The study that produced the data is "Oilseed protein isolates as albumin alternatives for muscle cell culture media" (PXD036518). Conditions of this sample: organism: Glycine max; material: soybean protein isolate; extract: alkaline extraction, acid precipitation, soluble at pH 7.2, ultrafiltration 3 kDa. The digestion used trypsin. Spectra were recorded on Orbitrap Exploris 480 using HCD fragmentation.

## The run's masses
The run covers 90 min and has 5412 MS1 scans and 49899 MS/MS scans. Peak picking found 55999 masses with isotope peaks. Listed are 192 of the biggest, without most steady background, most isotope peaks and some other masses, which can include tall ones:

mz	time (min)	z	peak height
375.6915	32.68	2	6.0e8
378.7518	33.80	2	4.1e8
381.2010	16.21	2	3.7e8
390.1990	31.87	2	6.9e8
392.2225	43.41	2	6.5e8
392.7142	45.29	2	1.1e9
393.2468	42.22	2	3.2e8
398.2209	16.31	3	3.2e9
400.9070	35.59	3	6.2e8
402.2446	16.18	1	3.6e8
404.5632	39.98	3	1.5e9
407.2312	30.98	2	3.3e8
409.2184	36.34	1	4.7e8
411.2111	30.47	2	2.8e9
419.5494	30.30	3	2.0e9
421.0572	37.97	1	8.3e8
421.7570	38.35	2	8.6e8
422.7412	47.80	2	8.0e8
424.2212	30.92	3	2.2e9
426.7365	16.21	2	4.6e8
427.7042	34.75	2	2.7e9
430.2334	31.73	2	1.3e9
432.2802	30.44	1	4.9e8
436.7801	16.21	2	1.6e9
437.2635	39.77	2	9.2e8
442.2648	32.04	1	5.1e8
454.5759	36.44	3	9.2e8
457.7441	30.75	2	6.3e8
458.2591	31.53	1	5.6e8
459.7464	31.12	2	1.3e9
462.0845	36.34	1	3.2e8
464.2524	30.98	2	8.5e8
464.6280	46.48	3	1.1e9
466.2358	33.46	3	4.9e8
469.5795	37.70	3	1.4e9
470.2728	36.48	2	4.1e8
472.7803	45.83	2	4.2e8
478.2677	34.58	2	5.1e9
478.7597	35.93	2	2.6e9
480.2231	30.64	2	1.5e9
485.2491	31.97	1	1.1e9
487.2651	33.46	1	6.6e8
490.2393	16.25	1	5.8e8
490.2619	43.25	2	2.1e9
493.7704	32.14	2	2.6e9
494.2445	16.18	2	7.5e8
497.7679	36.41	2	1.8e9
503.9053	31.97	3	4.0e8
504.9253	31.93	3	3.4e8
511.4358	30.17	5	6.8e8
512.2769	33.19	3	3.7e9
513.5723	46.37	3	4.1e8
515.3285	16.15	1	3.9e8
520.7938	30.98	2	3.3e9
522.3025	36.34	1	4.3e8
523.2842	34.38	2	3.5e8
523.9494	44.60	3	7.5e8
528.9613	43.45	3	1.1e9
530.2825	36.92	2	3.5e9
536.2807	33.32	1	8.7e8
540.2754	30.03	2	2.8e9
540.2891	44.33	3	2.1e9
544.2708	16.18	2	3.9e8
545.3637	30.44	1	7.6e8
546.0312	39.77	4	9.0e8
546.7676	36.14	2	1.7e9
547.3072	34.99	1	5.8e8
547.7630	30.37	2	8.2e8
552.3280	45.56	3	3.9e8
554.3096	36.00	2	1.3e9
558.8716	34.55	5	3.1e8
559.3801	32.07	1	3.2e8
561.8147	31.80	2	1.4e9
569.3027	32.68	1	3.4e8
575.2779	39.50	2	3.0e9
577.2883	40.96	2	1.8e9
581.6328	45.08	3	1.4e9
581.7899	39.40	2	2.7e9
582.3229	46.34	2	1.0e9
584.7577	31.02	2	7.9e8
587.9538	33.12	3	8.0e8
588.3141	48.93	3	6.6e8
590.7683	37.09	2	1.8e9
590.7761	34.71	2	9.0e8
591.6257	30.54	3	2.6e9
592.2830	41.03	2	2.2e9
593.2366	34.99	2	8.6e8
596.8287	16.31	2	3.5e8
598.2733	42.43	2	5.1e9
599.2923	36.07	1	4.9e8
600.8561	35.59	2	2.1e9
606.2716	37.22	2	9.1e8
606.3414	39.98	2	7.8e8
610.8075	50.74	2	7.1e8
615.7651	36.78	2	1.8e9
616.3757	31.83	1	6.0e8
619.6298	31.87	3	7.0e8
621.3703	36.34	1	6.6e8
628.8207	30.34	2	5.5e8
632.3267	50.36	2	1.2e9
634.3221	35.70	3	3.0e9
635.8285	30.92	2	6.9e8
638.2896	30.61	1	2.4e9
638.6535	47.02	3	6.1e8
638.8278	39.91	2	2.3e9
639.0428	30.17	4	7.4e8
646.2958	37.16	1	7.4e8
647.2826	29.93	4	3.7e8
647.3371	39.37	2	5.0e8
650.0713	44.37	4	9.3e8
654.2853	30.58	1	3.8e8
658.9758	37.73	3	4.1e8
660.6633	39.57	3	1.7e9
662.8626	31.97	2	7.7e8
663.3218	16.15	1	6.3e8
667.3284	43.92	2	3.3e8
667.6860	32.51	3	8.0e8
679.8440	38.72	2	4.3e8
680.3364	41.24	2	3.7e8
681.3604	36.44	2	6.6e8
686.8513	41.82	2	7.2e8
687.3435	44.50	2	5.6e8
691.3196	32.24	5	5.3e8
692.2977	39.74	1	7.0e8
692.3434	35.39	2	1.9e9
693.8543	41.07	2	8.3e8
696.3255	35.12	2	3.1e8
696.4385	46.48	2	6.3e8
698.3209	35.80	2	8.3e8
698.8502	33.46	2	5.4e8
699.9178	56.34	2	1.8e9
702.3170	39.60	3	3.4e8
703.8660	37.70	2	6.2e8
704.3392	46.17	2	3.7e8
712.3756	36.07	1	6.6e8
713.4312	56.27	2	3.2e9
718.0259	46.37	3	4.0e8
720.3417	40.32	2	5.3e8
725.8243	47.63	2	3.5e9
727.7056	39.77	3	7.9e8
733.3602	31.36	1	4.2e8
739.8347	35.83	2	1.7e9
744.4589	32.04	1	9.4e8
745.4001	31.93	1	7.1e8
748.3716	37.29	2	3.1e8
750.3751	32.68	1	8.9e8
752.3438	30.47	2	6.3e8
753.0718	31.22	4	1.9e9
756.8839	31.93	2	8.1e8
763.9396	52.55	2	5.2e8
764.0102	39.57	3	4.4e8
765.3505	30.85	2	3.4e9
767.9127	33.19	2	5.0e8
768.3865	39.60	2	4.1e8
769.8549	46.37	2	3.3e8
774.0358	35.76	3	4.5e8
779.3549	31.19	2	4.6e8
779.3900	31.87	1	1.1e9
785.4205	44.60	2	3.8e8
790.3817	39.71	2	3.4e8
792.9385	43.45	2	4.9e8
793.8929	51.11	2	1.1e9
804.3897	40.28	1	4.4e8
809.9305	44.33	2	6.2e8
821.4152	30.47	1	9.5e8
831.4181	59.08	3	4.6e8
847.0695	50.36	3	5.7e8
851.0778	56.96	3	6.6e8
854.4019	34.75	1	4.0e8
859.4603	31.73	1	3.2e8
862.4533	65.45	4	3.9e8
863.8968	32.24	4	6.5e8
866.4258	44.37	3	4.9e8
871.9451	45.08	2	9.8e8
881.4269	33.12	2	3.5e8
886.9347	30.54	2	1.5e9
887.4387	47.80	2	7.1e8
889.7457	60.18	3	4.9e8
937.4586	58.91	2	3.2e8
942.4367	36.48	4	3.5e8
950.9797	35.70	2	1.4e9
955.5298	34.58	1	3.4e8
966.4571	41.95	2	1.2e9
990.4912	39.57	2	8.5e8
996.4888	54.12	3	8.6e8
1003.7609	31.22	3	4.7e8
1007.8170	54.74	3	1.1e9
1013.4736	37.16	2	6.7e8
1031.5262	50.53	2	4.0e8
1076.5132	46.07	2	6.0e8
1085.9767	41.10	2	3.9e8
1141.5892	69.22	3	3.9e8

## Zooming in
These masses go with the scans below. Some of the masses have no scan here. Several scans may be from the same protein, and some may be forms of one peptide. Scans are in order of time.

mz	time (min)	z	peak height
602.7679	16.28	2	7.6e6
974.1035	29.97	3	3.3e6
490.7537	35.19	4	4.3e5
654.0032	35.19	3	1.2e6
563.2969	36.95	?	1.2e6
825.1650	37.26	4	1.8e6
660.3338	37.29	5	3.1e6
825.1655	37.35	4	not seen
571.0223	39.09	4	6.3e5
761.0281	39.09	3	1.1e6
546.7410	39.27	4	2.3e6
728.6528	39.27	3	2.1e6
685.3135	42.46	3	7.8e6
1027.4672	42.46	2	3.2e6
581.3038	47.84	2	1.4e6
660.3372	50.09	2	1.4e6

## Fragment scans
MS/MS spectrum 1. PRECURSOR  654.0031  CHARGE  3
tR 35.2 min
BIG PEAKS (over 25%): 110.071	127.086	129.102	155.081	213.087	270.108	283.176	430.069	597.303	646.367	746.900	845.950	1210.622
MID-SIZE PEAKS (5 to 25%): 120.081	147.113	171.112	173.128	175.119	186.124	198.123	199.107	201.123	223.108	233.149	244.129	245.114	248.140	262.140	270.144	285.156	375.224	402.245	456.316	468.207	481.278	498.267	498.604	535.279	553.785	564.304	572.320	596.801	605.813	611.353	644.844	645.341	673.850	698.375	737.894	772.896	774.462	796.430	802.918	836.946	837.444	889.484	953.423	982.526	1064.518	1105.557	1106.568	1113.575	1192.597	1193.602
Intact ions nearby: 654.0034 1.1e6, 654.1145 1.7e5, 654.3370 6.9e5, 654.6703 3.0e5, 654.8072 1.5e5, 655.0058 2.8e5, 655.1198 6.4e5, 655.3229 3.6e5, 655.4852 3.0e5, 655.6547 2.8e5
Possible peptides: {"GPDPTPGKPMSVGQHVIDK": 0.99}
From: Uncharacterized protein (LOC100305847, C6SWV3)
Labelled peaks: 147.113 = y1; 262.140 = y2; 375.224 = y3; 611.353 = y5; 796.430 = y7; 982.526 = y9; 1113.575 = y10; 1210.622 = y11; 605.813 = y11^2; 698.375 = y13^2; 746.900 = y14^2; 845.950 = y16^2; 564.304 = y16^3; 155.081 = b2; 270.108 = b3; 468.207 = b5; 129.102 = y1-H2O; 244.129 = y2-H2O; 245.114 = y2-NH3; 1193.602 = y11-NH3; 597.303 = y11-NH3^2; 737.894 = y14-H2O^2; 836.946 = y16-H2O^2; 837.444 = y16-NH3^2; 127.086 = a2; 171.112 = internal-PT-CO; 186.124 = internal-GK; 199.107 = internal-PT; 213.087 = internal-PD; 283.176 = internal-PGK; 285.156 = internal-VGQ; 481.278 = internal-PTPGK; 110.071 = immonium H

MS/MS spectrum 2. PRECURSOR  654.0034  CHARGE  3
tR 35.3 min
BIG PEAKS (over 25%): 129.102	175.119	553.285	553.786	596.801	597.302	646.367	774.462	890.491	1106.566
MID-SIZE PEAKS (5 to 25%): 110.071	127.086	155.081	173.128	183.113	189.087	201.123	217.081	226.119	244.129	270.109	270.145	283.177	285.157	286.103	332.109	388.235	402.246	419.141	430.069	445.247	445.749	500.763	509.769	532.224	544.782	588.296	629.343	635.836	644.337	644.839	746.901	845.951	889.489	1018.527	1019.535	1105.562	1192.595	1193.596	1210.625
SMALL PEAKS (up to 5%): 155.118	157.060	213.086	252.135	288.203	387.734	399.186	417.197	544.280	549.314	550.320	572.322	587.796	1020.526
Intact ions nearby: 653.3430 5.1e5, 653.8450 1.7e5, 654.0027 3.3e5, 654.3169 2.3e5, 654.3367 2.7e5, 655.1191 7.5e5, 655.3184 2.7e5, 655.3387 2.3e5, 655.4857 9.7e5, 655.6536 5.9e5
Possible peptides: {"GPDPTPGKPMSVGQHVIDK": 0.40}
From: Uncharacterized protein (LOC100305847, C6SWV3), if the peptide is right
Labelled peaks: 1210.625 = y11; 746.901 = y14^2; 845.951 = y16^2; 155.081 = b2; 270.109 = b3; 129.102 = y1-H2O; 244.129 = y2-H2O; 1193.596 = y11-NH3; 597.302 = y11-NH3^2; 127.086 = a2; 283.177 = internal-PGK; 285.157 = internal-VGQ; 110.071 = immonium H

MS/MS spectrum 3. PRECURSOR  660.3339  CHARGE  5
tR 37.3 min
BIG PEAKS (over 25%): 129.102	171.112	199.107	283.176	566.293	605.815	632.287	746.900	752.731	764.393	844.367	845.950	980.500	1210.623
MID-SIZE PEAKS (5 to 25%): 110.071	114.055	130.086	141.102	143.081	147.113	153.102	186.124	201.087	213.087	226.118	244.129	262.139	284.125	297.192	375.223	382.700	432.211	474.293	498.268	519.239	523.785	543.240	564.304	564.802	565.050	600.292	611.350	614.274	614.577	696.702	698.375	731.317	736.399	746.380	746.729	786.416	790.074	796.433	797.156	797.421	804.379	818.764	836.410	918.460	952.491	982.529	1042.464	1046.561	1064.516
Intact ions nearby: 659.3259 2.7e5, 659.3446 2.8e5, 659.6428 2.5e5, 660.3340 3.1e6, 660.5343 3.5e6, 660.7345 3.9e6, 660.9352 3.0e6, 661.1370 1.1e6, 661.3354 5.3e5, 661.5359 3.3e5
Relative to scan 1, this peptide measures about 1337.65 Da heavier. Shared peaks include that scan's y7, y9, y11, y11^2, y13^2, y14^2, y16^2 and y16^3.
Possible peptides: {"(+42.01)-ASTDKSPDPTPAKGPDPTPGKPMSVGQHVIDK": 0.99}
From: Uncharacterized protein (LOC100305847, C6SWV3)
Labelled peaks: 147.113 = y1; 262.139 = y2; 375.223 = y3; 474.293 = y4; 611.350 = y5; 796.433 = y7; 982.529 = y9; 1210.623 = y11; 605.815 = y11^2; 698.375 = y13^2; 746.900 = y14^2; 498.268 = y14^3; 797.421 = y15^2; 845.950 = y16^2; 564.304 = y16^3; 980.500 = y19^2; 696.702 = y20^3; 752.731 = y22^3; 786.416 = y23^3; 818.764 = y24^3; 918.460 = y27^3; 114.055 = b1; 201.087 = b2; 632.287 = b6; 844.367 = b8; 1042.464 = b10; 804.379 = b16^2; 129.102 = y1-H2O; 130.086 = y1-NH3; 244.129 = y2-H2O; 284.125 = b3-H2O; 614.274 = b6-H2O; 171.112 = internal-PT-CO; 186.124 = internal-KG; 199.107 = internal-PT; 213.087 = internal-PD; 283.176 = internal-KGP; 297.192 = internal-PAK; 432.211 = internal-STDK; 566.293 = internal-PAKGPD; 110.071 = immonium H

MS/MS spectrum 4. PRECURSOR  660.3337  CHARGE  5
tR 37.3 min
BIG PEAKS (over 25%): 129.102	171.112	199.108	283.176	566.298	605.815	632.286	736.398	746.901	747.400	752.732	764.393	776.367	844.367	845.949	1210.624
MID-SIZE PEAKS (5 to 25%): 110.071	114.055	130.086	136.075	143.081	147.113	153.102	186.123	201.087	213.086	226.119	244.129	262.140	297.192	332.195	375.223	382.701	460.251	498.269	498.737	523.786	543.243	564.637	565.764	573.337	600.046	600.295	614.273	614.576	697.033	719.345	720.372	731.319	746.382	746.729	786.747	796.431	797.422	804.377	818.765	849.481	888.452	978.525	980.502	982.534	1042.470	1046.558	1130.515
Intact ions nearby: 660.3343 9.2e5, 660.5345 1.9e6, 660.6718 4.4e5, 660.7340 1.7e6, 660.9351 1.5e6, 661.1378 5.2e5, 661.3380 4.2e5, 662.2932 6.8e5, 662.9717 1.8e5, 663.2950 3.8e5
Same precursor as scan 3 and at about the same time. The peaks in common include scan 3's y11^2, y14^2, y14^3, y15^2, y16^2, y19^2, y22^3 and y24^3.
Possible peptides: {"(+42.01)-ASTDKSPDPTPAKGPDPTPGKPMSVGQHVIDK": 0.99}
From: Uncharacterized protein (LOC100305847, C6SWV3)
Labelled peaks: 147.113 = y1; 262.140 = y2; 375.223 = y3; 796.431 = y7; 982.534 = y9; 1210.624 = y11; 605.815 = y11^2; 746.901 = y14^2; 498.269 = y14^3; 797.422 = y15^2; 845.949 = y16^2; 980.502 = y19^2; 752.732 = y22^3; 818.765 = y24^3; 114.055 = b1; 201.087 = b2; 632.286 = b6; 844.367 = b8; 1042.470 = b10; 804.377 = b16^2; 129.102 = y1-H2O; 130.086 = y1-NH3; 244.129 = y2-H2O; 614.273 = b6-H2O; 171.112 = internal-PT-CO; 186.123 = internal-KG; 199.108 = internal-PT; 213.086 = internal-PD; 283.176 = internal-KGP; 297.192 = internal-PAK; 110.071 = immonium H; 747.400 = y14^2 isotope
Likely interfering peptide: RPSYTNGPQEIYIQQGK, charge 3, m/z 660.34; its peaks: 332.195 = y3; 460.251 = y4; 573.337 = y5; 719.345 = b6; 736.398 = y6; 776.367 = b7; 849.481 = y7; 978.525 = y8; 1130.515 = b10

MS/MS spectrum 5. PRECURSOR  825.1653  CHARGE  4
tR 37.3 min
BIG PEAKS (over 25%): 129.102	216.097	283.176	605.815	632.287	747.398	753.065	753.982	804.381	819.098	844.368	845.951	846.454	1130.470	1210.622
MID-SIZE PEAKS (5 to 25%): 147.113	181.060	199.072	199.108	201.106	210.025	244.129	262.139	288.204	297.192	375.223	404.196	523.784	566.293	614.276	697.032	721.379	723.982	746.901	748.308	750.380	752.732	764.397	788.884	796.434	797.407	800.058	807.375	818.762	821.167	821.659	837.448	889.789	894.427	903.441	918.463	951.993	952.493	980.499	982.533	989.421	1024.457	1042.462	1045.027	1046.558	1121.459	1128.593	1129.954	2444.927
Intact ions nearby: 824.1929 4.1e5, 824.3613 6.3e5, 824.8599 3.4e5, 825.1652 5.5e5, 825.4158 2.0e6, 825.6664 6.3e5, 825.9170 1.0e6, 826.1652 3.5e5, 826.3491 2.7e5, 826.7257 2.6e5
The same neutral mass as scan 4, in a different charge state and at about the same time. The peaks in common include that scan's y9, y11, y11^2, y14^2, y16^2, y19^2, y22^3 and y24^3.
Possible peptides: {"(+42.01)-ASTDKSPDPTPAKGPDPTPGKPMSVGQHVIDK": 0.90}
From: Uncharacterized protein (LOC100305847, C6SWV3)
Labelled peaks: 147.113 = y1; 262.139 = y2; 375.223 = y3; 796.434 = y7; 982.533 = y9; 1210.622 = y11; 605.815 = y11^2; 746.901 = y14^2; 845.951 = y16^2; 951.993 = y18^2; 980.499 = y19^2; 1128.593 = y22^2; 752.732 = y22^3; 818.762 = y24^3; 918.463 = y27^3; 632.287 = b6; 844.368 = b8; 1042.462 = b10; 804.381 = b16^2; 129.102 = y1-H2O; 244.129 = y2-H2O; 614.276 = b6-H2O; 1024.457 = b10-H2O; 894.427 = b18-H2O^2; 283.176 = internal-KGP; 297.192 = internal-PAK; 566.293 = internal-PAKGPD; 747.398 = y14^2 isotope; 753.065 = y22^3 isotope; 819.098 = y24^3 isotope; 846.454 = y16^2 isotope; 952.493 = y18^2 isotope

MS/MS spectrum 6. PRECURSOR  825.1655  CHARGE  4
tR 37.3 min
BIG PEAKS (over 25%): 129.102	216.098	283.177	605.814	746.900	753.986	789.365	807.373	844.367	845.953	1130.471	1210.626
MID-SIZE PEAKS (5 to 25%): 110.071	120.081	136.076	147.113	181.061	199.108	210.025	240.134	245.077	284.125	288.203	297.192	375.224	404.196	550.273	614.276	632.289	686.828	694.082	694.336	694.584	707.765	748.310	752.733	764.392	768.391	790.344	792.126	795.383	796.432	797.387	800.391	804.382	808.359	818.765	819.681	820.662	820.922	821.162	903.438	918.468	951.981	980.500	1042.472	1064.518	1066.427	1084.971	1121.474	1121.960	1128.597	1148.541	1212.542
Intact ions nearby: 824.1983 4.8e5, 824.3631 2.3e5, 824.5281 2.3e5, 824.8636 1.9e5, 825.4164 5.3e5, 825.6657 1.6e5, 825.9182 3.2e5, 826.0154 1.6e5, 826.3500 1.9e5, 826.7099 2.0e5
Same neutral mass as scan 3, in a different charge state and at about the same time. Recurring here: scan 3's y11, y11^2, y14^2, y16^2, y19^2, y22^3, y24^3 and y27^3.
Possible peptides: {"(+42.01)-ASTDKSPDPTPAKGPDPTPGKPMSVGQHVIDK": 0.90}
From: Uncharacterized protein (LOC100305847, C6SWV3)
Labelled peaks: 147.113 = y1; 375.224 = y3; 796.432 = y7; 1210.626 = y11; 605.814 = y11^2; 746.900 = y14^2; 845.953 = y16^2; 980.500 = y19^2; 1128.597 = y22^2; 752.733 = y22^3; 818.765 = y24^3; 918.468 = y27^3; 632.289 = b6; 844.367 = b8; 1042.472 = b10; 804.382 = b16^2; 903.438 = b18^2; 129.102 = y1-H2O; 284.125 = b3-H2O; 614.276 = b6-H2O; 795.383 = b16-H2O^2; 820.662 = p-H2O^4; 283.177 = internal-KGP; 297.192 = internal-PAK; 110.071 = immonium H

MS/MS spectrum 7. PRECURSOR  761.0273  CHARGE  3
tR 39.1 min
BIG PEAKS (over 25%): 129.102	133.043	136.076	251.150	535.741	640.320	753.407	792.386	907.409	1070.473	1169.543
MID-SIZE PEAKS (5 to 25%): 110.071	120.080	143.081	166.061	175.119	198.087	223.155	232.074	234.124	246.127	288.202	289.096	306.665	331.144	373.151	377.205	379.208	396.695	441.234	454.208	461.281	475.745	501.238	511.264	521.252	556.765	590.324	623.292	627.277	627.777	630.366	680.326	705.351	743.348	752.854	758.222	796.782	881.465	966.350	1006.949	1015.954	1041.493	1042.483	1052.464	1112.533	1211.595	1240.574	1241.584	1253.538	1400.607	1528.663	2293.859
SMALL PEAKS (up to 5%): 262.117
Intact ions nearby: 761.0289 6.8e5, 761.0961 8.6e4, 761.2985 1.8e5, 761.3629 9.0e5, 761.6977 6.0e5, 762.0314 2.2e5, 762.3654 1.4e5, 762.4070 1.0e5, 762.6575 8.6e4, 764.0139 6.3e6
Possible peptides: {"LHQNFIQC(+57.02)AVYDSDESKAR": 0.99}
From: Uncharacterized protein (LOC100305847, C6SWV3)
Labelled peaks: 175.119 = y1; 461.281 = y4; 590.324 = y5; 705.351 = y6; 792.386 = y7; 396.695 = y7^2; 907.409 = y8; 454.208 = y8^2; 1070.473 = y9; 535.741 = y9^2; 1169.543 = y10; 1240.574 = y11; 1400.607 = y12; 1528.663 = y13; 1015.954 = y17^2; 251.150 = b2; 379.208 = b3; 640.320 = b5; 753.407 = b6; 377.205 = b6^2; 881.465 = b7; 441.234 = b7^2; 1041.493 = b8; 521.252 = b8^2; 1112.533 = b9; 556.765 = b9^2; 1211.595 = b10; 1052.464 = y9-H2O; 1006.949 = y17-H2O^2; 623.292 = b5-NH3; 223.155 = a2; 232.074 = internal-C(+57.02)A; 234.124 = internal-NF-CO; 262.117 = internal-NF; 289.096 = internal-QC(+57.02); 331.144 = internal-C(+57.02)AV; 110.071 = immonium H; 120.080 = immonium F; 133.043 = immonium C(cam); 136.076 = immonium Y; 1241.584 = y11 isotope

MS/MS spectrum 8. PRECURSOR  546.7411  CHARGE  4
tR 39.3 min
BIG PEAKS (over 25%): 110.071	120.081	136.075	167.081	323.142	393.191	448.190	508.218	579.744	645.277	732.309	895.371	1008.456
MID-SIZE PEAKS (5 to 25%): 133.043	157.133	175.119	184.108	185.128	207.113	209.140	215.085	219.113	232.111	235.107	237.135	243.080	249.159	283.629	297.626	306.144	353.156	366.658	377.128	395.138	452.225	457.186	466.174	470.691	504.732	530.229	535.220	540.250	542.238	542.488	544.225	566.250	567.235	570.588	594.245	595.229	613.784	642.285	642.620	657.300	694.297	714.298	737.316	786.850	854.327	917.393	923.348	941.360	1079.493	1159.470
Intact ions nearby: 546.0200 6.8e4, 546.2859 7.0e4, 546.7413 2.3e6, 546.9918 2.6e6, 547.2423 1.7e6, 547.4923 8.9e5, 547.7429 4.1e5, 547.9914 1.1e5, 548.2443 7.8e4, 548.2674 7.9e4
Possible peptides: {"QMSQHVC(+57.02)SFAIYSHDMSR": 0.99}
From: Uncharacterized protein (LOC100305847, C6SWV3)
Labelled peaks: 175.119 = y1; 393.191 = y3; 508.218 = y4; 645.277 = y5; 323.142 = y5^2; 732.309 = y6; 366.658 = y6^2; 895.371 = y7; 448.190 = y7^2; 1008.456 = y8; 504.732 = y8^2; 1079.493 = y9; 540.250 = y9^2; 613.784 = y10^2; 657.300 = y11^2; 737.316 = y12^2; 786.850 = y13^2; 570.588 = y14^3; 642.285 = y16^3; 714.298 = y6-H2O; 243.080 = b2-NH3; 457.186 = b4-H2O; 594.245 = b5-H2O; 595.229 = b5-NH3; 297.626 = b5-H2O^2; 694.297 = b6-NH3; 854.327 = b7-NH3; 941.360 = b8-NH3; 470.691 = b8-H2O^2; 544.225 = b9-H2O^2; 1159.470 = b10-NH3; 579.744 = b10-H2O^2; 232.111 = a2; 542.238 = p-H2O^4; 542.488 = p-NH3^4; 157.133 = internal-AI-CO; 185.128 = internal-AI; 207.113 = internal-SF-CO; 209.140 = internal-HV-CO; 219.113 = internal-FA; 235.107 = internal-SF; 237.135 = internal-HV; 306.144 = internal-SFA; 353.156 = internal-SQH; 377.128 = internal-C(+57.02)SF-H2O; 395.138 = internal-C(+57.02)SF; 452.225 = internal-SQHV; 466.174 = internal-C(+57.02)SFA; 110.071 = immonium H; 120.081 = immonium F; 133.043 = immonium C(cam); 136.075 = immonium Y; 642.620 = y16^3 isotope

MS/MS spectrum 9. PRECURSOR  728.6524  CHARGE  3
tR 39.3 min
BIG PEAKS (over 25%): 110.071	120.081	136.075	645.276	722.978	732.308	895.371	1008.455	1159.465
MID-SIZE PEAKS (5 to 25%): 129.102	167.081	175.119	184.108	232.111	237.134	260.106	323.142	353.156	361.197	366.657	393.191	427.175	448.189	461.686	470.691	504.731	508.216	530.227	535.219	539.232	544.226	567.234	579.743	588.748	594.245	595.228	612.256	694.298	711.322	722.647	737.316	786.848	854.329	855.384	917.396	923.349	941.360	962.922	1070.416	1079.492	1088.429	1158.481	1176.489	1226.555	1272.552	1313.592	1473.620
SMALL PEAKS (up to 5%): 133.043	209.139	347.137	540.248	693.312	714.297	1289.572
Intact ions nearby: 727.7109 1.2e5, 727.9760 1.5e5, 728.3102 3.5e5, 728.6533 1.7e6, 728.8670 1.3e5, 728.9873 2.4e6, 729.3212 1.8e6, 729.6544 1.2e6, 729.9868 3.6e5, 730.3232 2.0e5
Same neutral mass as scan 8, at another charge and at about the same time. Recurring here: that scan's y7, y7^2, y8, y8^2, y9, y9^2, y12^2 and y13^2.
Possible peptides: {"QMSQHVC(+57.02)SFAIYSHDMSR": 0.99}
From: Uncharacterized protein (LOC100305847, C6SWV3)
Labelled peaks: 175.119 = y1; 393.191 = y3; 508.216 = y4; 645.276 = y5; 323.142 = y5^2; 732.308 = y6; 366.657 = y6^2; 895.371 = y7; 448.189 = y7^2; 1008.455 = y8; 504.731 = y8^2; 1079.492 = y9; 540.248 = y9^2; 1226.555 = y10; 1313.592 = y11; 1473.620 = y12; 737.316 = y12^2; 786.848 = y13^2; 855.384 = y14^2; 962.922 = y16^2; 260.106 = b2; 347.137 = b3; 612.256 = b5; 711.322 = b6; 1176.489 = b10; 588.748 = b10^2; 1289.572 = b11; 714.297 = y6-H2O; 594.245 = b5-H2O; 595.228 = b5-NH3; 693.312 = b6-H2O; 694.298 = b6-NH3; 854.329 = b7-NH3; 427.175 = b7-H2O^2; 941.360 = b8-NH3; 470.691 = b8-H2O^2; 1088.429 = b9-NH3; 544.226 = b9-H2O^2; 1158.481 = b10-H2O; 1159.465 = b10-NH3; 579.743 = b10-H2O^2; 1272.552 = b11-NH3; 232.111 = a2; 722.647 = p-H2O^3; 722.978 = p-NH3^3; 209.139 = internal-HV-CO; 237.134 = internal-HV; 353.156 = internal-SQH; 110.071 = immonium H; 120.081 = immonium F; 133.043 = immonium C(cam); 136.075 = immonium Y

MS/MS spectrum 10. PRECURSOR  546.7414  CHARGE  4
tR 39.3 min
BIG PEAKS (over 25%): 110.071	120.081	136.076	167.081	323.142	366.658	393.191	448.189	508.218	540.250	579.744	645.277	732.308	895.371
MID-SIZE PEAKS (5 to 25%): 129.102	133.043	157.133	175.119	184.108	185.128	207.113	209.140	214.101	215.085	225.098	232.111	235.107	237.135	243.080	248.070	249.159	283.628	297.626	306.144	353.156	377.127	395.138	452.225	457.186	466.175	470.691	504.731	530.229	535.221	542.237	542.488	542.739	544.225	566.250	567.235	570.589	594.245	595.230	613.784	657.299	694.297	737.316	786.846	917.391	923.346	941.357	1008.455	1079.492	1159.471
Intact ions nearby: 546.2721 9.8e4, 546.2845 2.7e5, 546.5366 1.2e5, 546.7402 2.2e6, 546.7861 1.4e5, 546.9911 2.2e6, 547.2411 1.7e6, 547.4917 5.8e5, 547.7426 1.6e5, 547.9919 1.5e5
Same neutral mass as scan 9, in a different charge state and at about the same time. Recurring here: that scan's y7, y7^2, y8, y8^2, y9, y9^2, y12^2 and y13^2.
Possible peptides: {"QMSQHVC(+57.02)SFAIYSHDMSR": 0.99}
From: Uncharacterized protein (LOC100305847, C6SWV3)
Labelled peaks: 175.119 = y1; 393.191 = y3; 508.218 = y4; 645.277 = y5; 323.142 = y5^2; 732.308 = y6; 366.658 = y6^2; 895.371 = y7; 448.189 = y7^2; 1008.455 = y8; 504.731 = y8^2; 1079.492 = y9; 540.250 = y9^2; 613.784 = y10^2; 657.299 = y11^2; 737.316 = y12^2; 786.846 = y13^2; 570.589 = y14^3; 243.080 = b2-NH3; 457.186 = b4-H2O; 594.245 = b5-H2O; 595.230 = b5-NH3; 297.626 = b5-H2O^2; 694.297 = b6-NH3; 941.357 = b8-NH3; 470.691 = b8-H2O^2; 544.225 = b9-H2O^2; 1159.471 = b10-NH3; 579.744 = b10-H2O^2; 232.111 = a2; 542.237 = p-H2O^4; 542.488 = p-NH3^4; 157.133 = internal-AI-CO; 185.128 = internal-AI; 207.113 = internal-SF-CO; 209.140 = internal-HV-CO; 225.098 = internal-SH; 235.107 = internal-SF; 237.135 = internal-HV; 248.070 = internal-C(+57.02)S; 306.144 = internal-SFA; 353.156 = internal-SQH; 377.127 = internal-C(+57.02)SF-H2O; 395.138 = internal-C(+57.02)SF; 452.225 = internal-SQHV; 466.175 = internal-C(+57.02)SFA; 110.071 = immonium H; 120.081 = immonium F; 133.043 = immonium C(cam); 136.076 = immonium Y; 542.739 = p-NH3^4 isotope

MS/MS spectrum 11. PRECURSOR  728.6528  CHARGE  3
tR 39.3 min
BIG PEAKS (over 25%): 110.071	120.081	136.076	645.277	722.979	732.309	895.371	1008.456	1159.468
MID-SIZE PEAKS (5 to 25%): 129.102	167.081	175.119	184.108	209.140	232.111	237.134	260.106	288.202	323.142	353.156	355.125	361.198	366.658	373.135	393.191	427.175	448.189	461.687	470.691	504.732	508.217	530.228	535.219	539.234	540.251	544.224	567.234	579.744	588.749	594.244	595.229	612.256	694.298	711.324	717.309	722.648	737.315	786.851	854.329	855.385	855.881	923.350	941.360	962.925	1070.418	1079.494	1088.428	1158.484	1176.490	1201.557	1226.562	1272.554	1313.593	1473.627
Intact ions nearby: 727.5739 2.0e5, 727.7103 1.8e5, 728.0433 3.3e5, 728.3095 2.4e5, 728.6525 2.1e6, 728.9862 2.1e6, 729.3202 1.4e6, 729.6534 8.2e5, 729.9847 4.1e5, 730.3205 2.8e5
The same neutral mass as scan 10, at another charge and at about the same time. Recurring here: that scan's y7, y7^2, y8, y8^2, y9, y9^2, y12^2 and y13^2.
Possible peptides: {"QMSQHVC(+57.02)SFAIYSHDMSR": 0.99}
From: Uncharacterized protein (LOC100305847, C6SWV3)
Labelled peaks: 175.119 = y1; 393.191 = y3; 508.217 = y4; 645.277 = y5; 323.142 = y5^2; 732.309 = y6; 366.658 = y6^2; 895.371 = y7; 448.189 = y7^2; 1008.456 = y8; 504.732 = y8^2; 1079.494 = y9; 540.251 = y9^2; 1226.562 = y10; 1313.593 = y11; 1473.627 = y12; 737.315 = y12^2; 786.851 = y13^2; 855.385 = y14^2; 962.925 = y16^2; 260.106 = b2; 612.256 = b5; 711.324 = b6; 1176.490 = b10; 588.749 = b10^2; 594.244 = b5-H2O; 595.229 = b5-NH3; 694.298 = b6-NH3; 854.329 = b7-NH3; 427.175 = b7-H2O^2; 941.360 = b8-NH3; 470.691 = b8-H2O^2; 1088.428 = b9-NH3; 544.224 = b9-H2O^2; 1158.484 = b10-H2O; 1159.468 = b10-NH3; 579.744 = b10-H2O^2; 1272.554 = b11-NH3; 232.111 = a2; 722.648 = p-H2O^3; 722.979 = p-NH3^3; 209.140 = internal-HV-CO; 237.134 = internal-HV; 353.156 = internal-SQH; 110.071 = immonium H; 120.081 = immonium F; 136.076 = immonium Y; 855.881 = y14^2 isotope

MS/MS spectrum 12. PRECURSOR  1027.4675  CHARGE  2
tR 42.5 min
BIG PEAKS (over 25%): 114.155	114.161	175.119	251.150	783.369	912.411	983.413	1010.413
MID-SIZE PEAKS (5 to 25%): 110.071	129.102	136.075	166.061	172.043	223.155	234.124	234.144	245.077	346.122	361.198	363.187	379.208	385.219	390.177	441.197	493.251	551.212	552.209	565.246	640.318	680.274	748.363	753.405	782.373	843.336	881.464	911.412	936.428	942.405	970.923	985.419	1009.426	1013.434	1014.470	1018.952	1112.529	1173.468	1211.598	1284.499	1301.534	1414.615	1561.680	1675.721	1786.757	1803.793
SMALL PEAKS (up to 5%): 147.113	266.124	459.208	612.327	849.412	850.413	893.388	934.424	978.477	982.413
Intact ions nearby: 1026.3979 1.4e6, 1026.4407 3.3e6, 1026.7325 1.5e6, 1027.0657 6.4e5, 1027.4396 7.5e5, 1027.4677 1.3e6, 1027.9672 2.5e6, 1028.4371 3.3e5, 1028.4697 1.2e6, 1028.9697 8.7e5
Compared with scan 7, this peptide measures about 227.14 Da lighter. The peaks in common include scan 7's b2, b3, b5, b6, b7, b9 and b10. Moved by the same mass: scan 7's y4 to 234.144 (y2 here), y5 to 363.187 (y3 here), y7 to 565.246 (y5 here), y8 to 680.274 (y6 here), y9 to 843.336 (y7 here).
Possible peptides: {"LHQNFIQC(+57.02)AVYDSDESK": 0.99}
From: Uncharacterized protein (LOC100305847, C6SWV3)
Labelled peaks: 147.113 = y1; 234.144 = y2; 363.187 = y3; 565.246 = y5; 680.274 = y6; 843.336 = y7; 942.405 = y8; 1013.434 = y9; 1173.468 = y10; 1301.534 = y11; 1414.615 = y12; 1561.680 = y13; 1675.721 = y14; 1803.793 = y15; 970.923 = y16^2; 251.150 = b2; 379.208 = b3; 493.251 = b4; 640.318 = b5; 753.405 = b6; 881.464 = b7; 1112.529 = b9; 1211.598 = b10; 129.102 = y1-H2O; 1284.499 = y11-NH3; 1786.757 = y15-NH3; 893.388 = y15-H2O^2; 361.198 = b3-H2O; 223.155 = a2; 612.327 = a5; 1018.952 = p-NH3^2; 390.177 = internal-QNF; 110.071 = immonium H; 136.075 = immonium Y

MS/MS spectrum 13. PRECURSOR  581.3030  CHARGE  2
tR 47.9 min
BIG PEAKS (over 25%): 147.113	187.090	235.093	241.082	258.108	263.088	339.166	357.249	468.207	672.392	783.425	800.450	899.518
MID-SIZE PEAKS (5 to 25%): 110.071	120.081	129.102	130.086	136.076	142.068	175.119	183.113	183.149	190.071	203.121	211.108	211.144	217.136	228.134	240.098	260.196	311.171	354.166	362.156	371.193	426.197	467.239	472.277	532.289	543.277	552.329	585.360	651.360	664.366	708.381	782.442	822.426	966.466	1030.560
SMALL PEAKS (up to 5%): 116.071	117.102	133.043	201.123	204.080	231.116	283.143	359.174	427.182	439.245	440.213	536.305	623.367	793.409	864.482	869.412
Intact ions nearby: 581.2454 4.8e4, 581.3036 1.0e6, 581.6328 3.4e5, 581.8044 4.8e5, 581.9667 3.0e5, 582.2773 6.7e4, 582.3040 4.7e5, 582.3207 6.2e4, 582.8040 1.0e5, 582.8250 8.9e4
Possible peptides: {"MMVQSLDPIK": 0.99}
From: Uncharacterized protein (LOC100305847, C6SWV3)
Labelled peaks: 147.113 = y1; 260.196 = y2; 357.249 = y3; 472.277 = y4; 585.360 = y5; 672.392 = y6; 800.450 = y7; 899.518 = y8; 1030.560 = y9; 263.088 = b2; 362.156 = b3; 129.102 = y1-H2O; 130.086 = y1-NH3; 782.442 = y7-H2O; 783.425 = y7-NH3; 235.093 = a2; 183.113 = internal-SL-H2O; 183.149 = internal-PI-CO; 201.123 = internal-SL; 203.121 = internal-MV-CO; 211.144 = internal-PI; 228.134 = internal-VQ; 231.116 = internal-MV; 359.174 = internal-MVQ

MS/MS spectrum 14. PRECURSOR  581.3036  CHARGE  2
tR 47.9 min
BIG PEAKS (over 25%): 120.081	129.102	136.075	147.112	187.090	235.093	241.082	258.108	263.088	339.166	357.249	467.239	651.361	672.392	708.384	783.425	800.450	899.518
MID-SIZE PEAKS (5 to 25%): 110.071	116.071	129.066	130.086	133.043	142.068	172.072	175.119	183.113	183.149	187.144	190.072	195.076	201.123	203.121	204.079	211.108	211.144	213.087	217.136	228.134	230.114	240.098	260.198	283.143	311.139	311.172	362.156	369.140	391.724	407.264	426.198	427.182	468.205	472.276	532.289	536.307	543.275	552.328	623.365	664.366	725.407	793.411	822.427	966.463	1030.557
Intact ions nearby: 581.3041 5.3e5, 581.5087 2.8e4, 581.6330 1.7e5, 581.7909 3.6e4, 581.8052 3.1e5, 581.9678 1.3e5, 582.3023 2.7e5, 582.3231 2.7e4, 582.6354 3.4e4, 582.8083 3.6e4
Same precursor as scan 13 and at about the same time. Recurring here: that scan's y1, y2, y3, y4, y6, y7, y8 and y9.
Possible peptides: {"MMVQSLDPIK": 0.99}
From: Uncharacterized protein (LOC100305847, C6SWV3)
Labelled peaks: 147.112 = y1; 260.198 = y2; 357.249 = y3; 472.276 = y4; 672.392 = y6; 800.450 = y7; 899.518 = y8; 1030.557 = y9; 263.088 = b2; 362.156 = b3; 129.102 = y1-H2O; 130.086 = y1-NH3; 783.425 = y7-NH3; 391.724 = y7-H2O^2; 235.093 = a2

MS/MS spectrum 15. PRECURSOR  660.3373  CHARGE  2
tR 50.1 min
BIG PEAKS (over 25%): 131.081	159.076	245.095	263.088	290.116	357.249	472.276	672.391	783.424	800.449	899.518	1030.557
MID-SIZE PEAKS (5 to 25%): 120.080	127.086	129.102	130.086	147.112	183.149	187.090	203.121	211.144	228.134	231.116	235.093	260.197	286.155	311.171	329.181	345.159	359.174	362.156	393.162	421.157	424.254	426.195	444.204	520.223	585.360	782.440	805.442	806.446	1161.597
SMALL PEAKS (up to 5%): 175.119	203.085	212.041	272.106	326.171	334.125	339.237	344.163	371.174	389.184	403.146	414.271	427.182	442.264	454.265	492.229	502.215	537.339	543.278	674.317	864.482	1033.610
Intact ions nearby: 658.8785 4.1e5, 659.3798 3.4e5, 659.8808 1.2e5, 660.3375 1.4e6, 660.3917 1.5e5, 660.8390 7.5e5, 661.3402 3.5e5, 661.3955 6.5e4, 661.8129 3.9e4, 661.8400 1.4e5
Relative to scan 14, this peptide measures about 158.07 Da heavier. Shared peaks include scan 14's y1, y2, y3, y4, y6, y7, y8 and y9. Shifted by that mass: scan 14's b2 to 421.157 (b4 here), b3 to 520.223 (b5 here).
Possible peptides: {"SAMMVQSLDPIK": 0.99}
From: Uncharacterized protein (LOC100305847, C6SWV3)
Labelled peaks: 147.112 = y1; 260.197 = y2; 357.249 = y3; 472.276 = y4; 585.360 = y5; 672.391 = y6; 800.449 = y7; 899.518 = y8; 1030.557 = y9; 1161.597 = y10; 159.076 = b2; 290.116 = b3; 421.157 = b4; 520.223 = b5; 129.102 = y1-H2O; 130.086 = y1-NH3; 339.237 = y3-H2O; 454.265 = y4-H2O; 782.440 = y7-H2O; 783.424 = y7-NH3; 272.106 = b3-H2O; 403.146 = b4-H2O; 502.215 = b5-H2O; 131.081 = a2; 393.162 = a4; 492.229 = a5; 183.149 = internal-PI-CO; 203.085 = internal-AM; 203.121 = internal-MV-CO; 211.144 = internal-PI; 228.134 = internal-VQ; 231.116 = internal-MV; 235.093 = internal-MM-CO; 263.088 = internal-MM; 311.171 = internal-QSL-H2O; 326.171 = internal-LDP; 329.181 = internal-QSL; 334.125 = internal-AMM; 359.174 = internal-MVQ; 362.156 = internal-MMV

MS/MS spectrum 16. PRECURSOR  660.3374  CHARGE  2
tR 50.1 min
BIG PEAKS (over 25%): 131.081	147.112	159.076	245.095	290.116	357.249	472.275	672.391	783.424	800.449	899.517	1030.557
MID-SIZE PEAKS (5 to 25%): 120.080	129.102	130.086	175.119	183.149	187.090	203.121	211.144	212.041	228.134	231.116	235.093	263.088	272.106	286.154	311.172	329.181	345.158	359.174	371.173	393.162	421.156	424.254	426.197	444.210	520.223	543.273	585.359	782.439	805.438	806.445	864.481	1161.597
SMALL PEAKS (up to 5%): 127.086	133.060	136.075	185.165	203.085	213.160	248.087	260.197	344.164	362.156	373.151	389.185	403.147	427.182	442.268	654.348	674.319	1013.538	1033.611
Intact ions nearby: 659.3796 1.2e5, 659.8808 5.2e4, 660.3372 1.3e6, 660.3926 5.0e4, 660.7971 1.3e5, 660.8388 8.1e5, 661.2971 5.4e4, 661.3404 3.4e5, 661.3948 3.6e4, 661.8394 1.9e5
The same precursor as scan 15 and at about the same time. Shared peaks include that scan's y3, y4, y5, y6, y7, y8, y9 and y10.
Possible peptides: {"SAMMVQSLDPIK": 0.99}
From: Uncharacterized protein (LOC100305847, C6SWV3)
Labelled peaks: 147.112 = y1; 260.197 = y2; 357.249 = y3; 472.275 = y4; 585.359 = y5; 672.391 = y6; 800.449 = y7; 899.517 = y8; 1030.557 = y9; 1161.597 = y10; 159.076 = b2; 290.116 = b3; 421.156 = b4; 520.223 = b5; 129.102 = y1-H2O; 130.086 = y1-NH3; 782.439 = y7-H2O; 783.424 = y7-NH3; 1013.538 = y9-NH3; 272.106 = b3-H2O; 403.147 = b4-H2O; 131.081 = a2; 393.162 = a4; 183.149 = internal-PI-CO; 203.085 = internal-AM; 203.121 = internal-MV-CO; 211.144 = internal-PI; 228.134 = internal-VQ; 231.116 = internal-MV; 235.093 = internal-MM-CO; 263.088 = internal-MM; 311.172 = internal-QSL-H2O; 329.181 = internal-QSL; 359.174 = internal-MVQ; 362.156 = internal-MMV; 444.210 = internal-QSLD

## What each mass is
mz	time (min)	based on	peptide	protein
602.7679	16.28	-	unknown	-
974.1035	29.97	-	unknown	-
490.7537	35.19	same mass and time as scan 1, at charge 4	GPDPTPGKPMSVGQHVIDK	Uncharacterized protein (C6SWV3)
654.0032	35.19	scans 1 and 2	GPDPTPGKPMSVGQHVIDK	Uncharacterized protein (C6SWV3)
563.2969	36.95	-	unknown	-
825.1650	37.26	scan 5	(+42.01)-ASTDKSPDPTPAKGPDPTPGKPMSVGQHVIDK	Uncharacterized protein (C6SWV3)
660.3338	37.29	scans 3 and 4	(+42.01)-ASTDKSPDPTPAKGPDPTPGKPMSVGQHVIDK	Uncharacterized protein (C6SWV3)
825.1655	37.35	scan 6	(+42.01)-ASTDKSPDPTPAKGPDPTPGKPMSVGQHVIDK	Uncharacterized protein (C6SWV3)
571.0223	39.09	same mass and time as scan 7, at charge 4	LHQNFIQC(+57.02)AVYDSDESKAR	Uncharacterized protein (C6SWV3)
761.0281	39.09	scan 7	LHQNFIQC(+57.02)AVYDSDESKAR	Uncharacterized protein (C6SWV3)
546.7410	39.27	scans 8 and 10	QMSQHVC(+57.02)SFAIYSHDMSR	Uncharacterized protein (C6SWV3)
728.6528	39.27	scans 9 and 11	QMSQHVC(+57.02)SFAIYSHDMSR	Uncharacterized protein (C6SWV3)
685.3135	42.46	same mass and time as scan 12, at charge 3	LHQNFIQC(+57.02)AVYDSDESK	Uncharacterized protein (C6SWV3)
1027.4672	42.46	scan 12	LHQNFIQC(+57.02)AVYDSDESK	Uncharacterized protein (C6SWV3)
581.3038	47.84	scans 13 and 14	MMVQSLDPIK	Uncharacterized protein (C6SWV3)
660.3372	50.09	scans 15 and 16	SAMMVQSLDPIK	Uncharacterized protein (C6SWV3)

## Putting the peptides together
- Scans 1, 3, 4, 5, 6, 7, 8, 9, 10, 11, 12, 13, 14, 15 and 16: 7 peptides of Uncharacterized protein (LOC100305847, C6SWV3). These scans cover residues 2-63 and 74-92 of its 245 residues. Scan 2 may belong here too.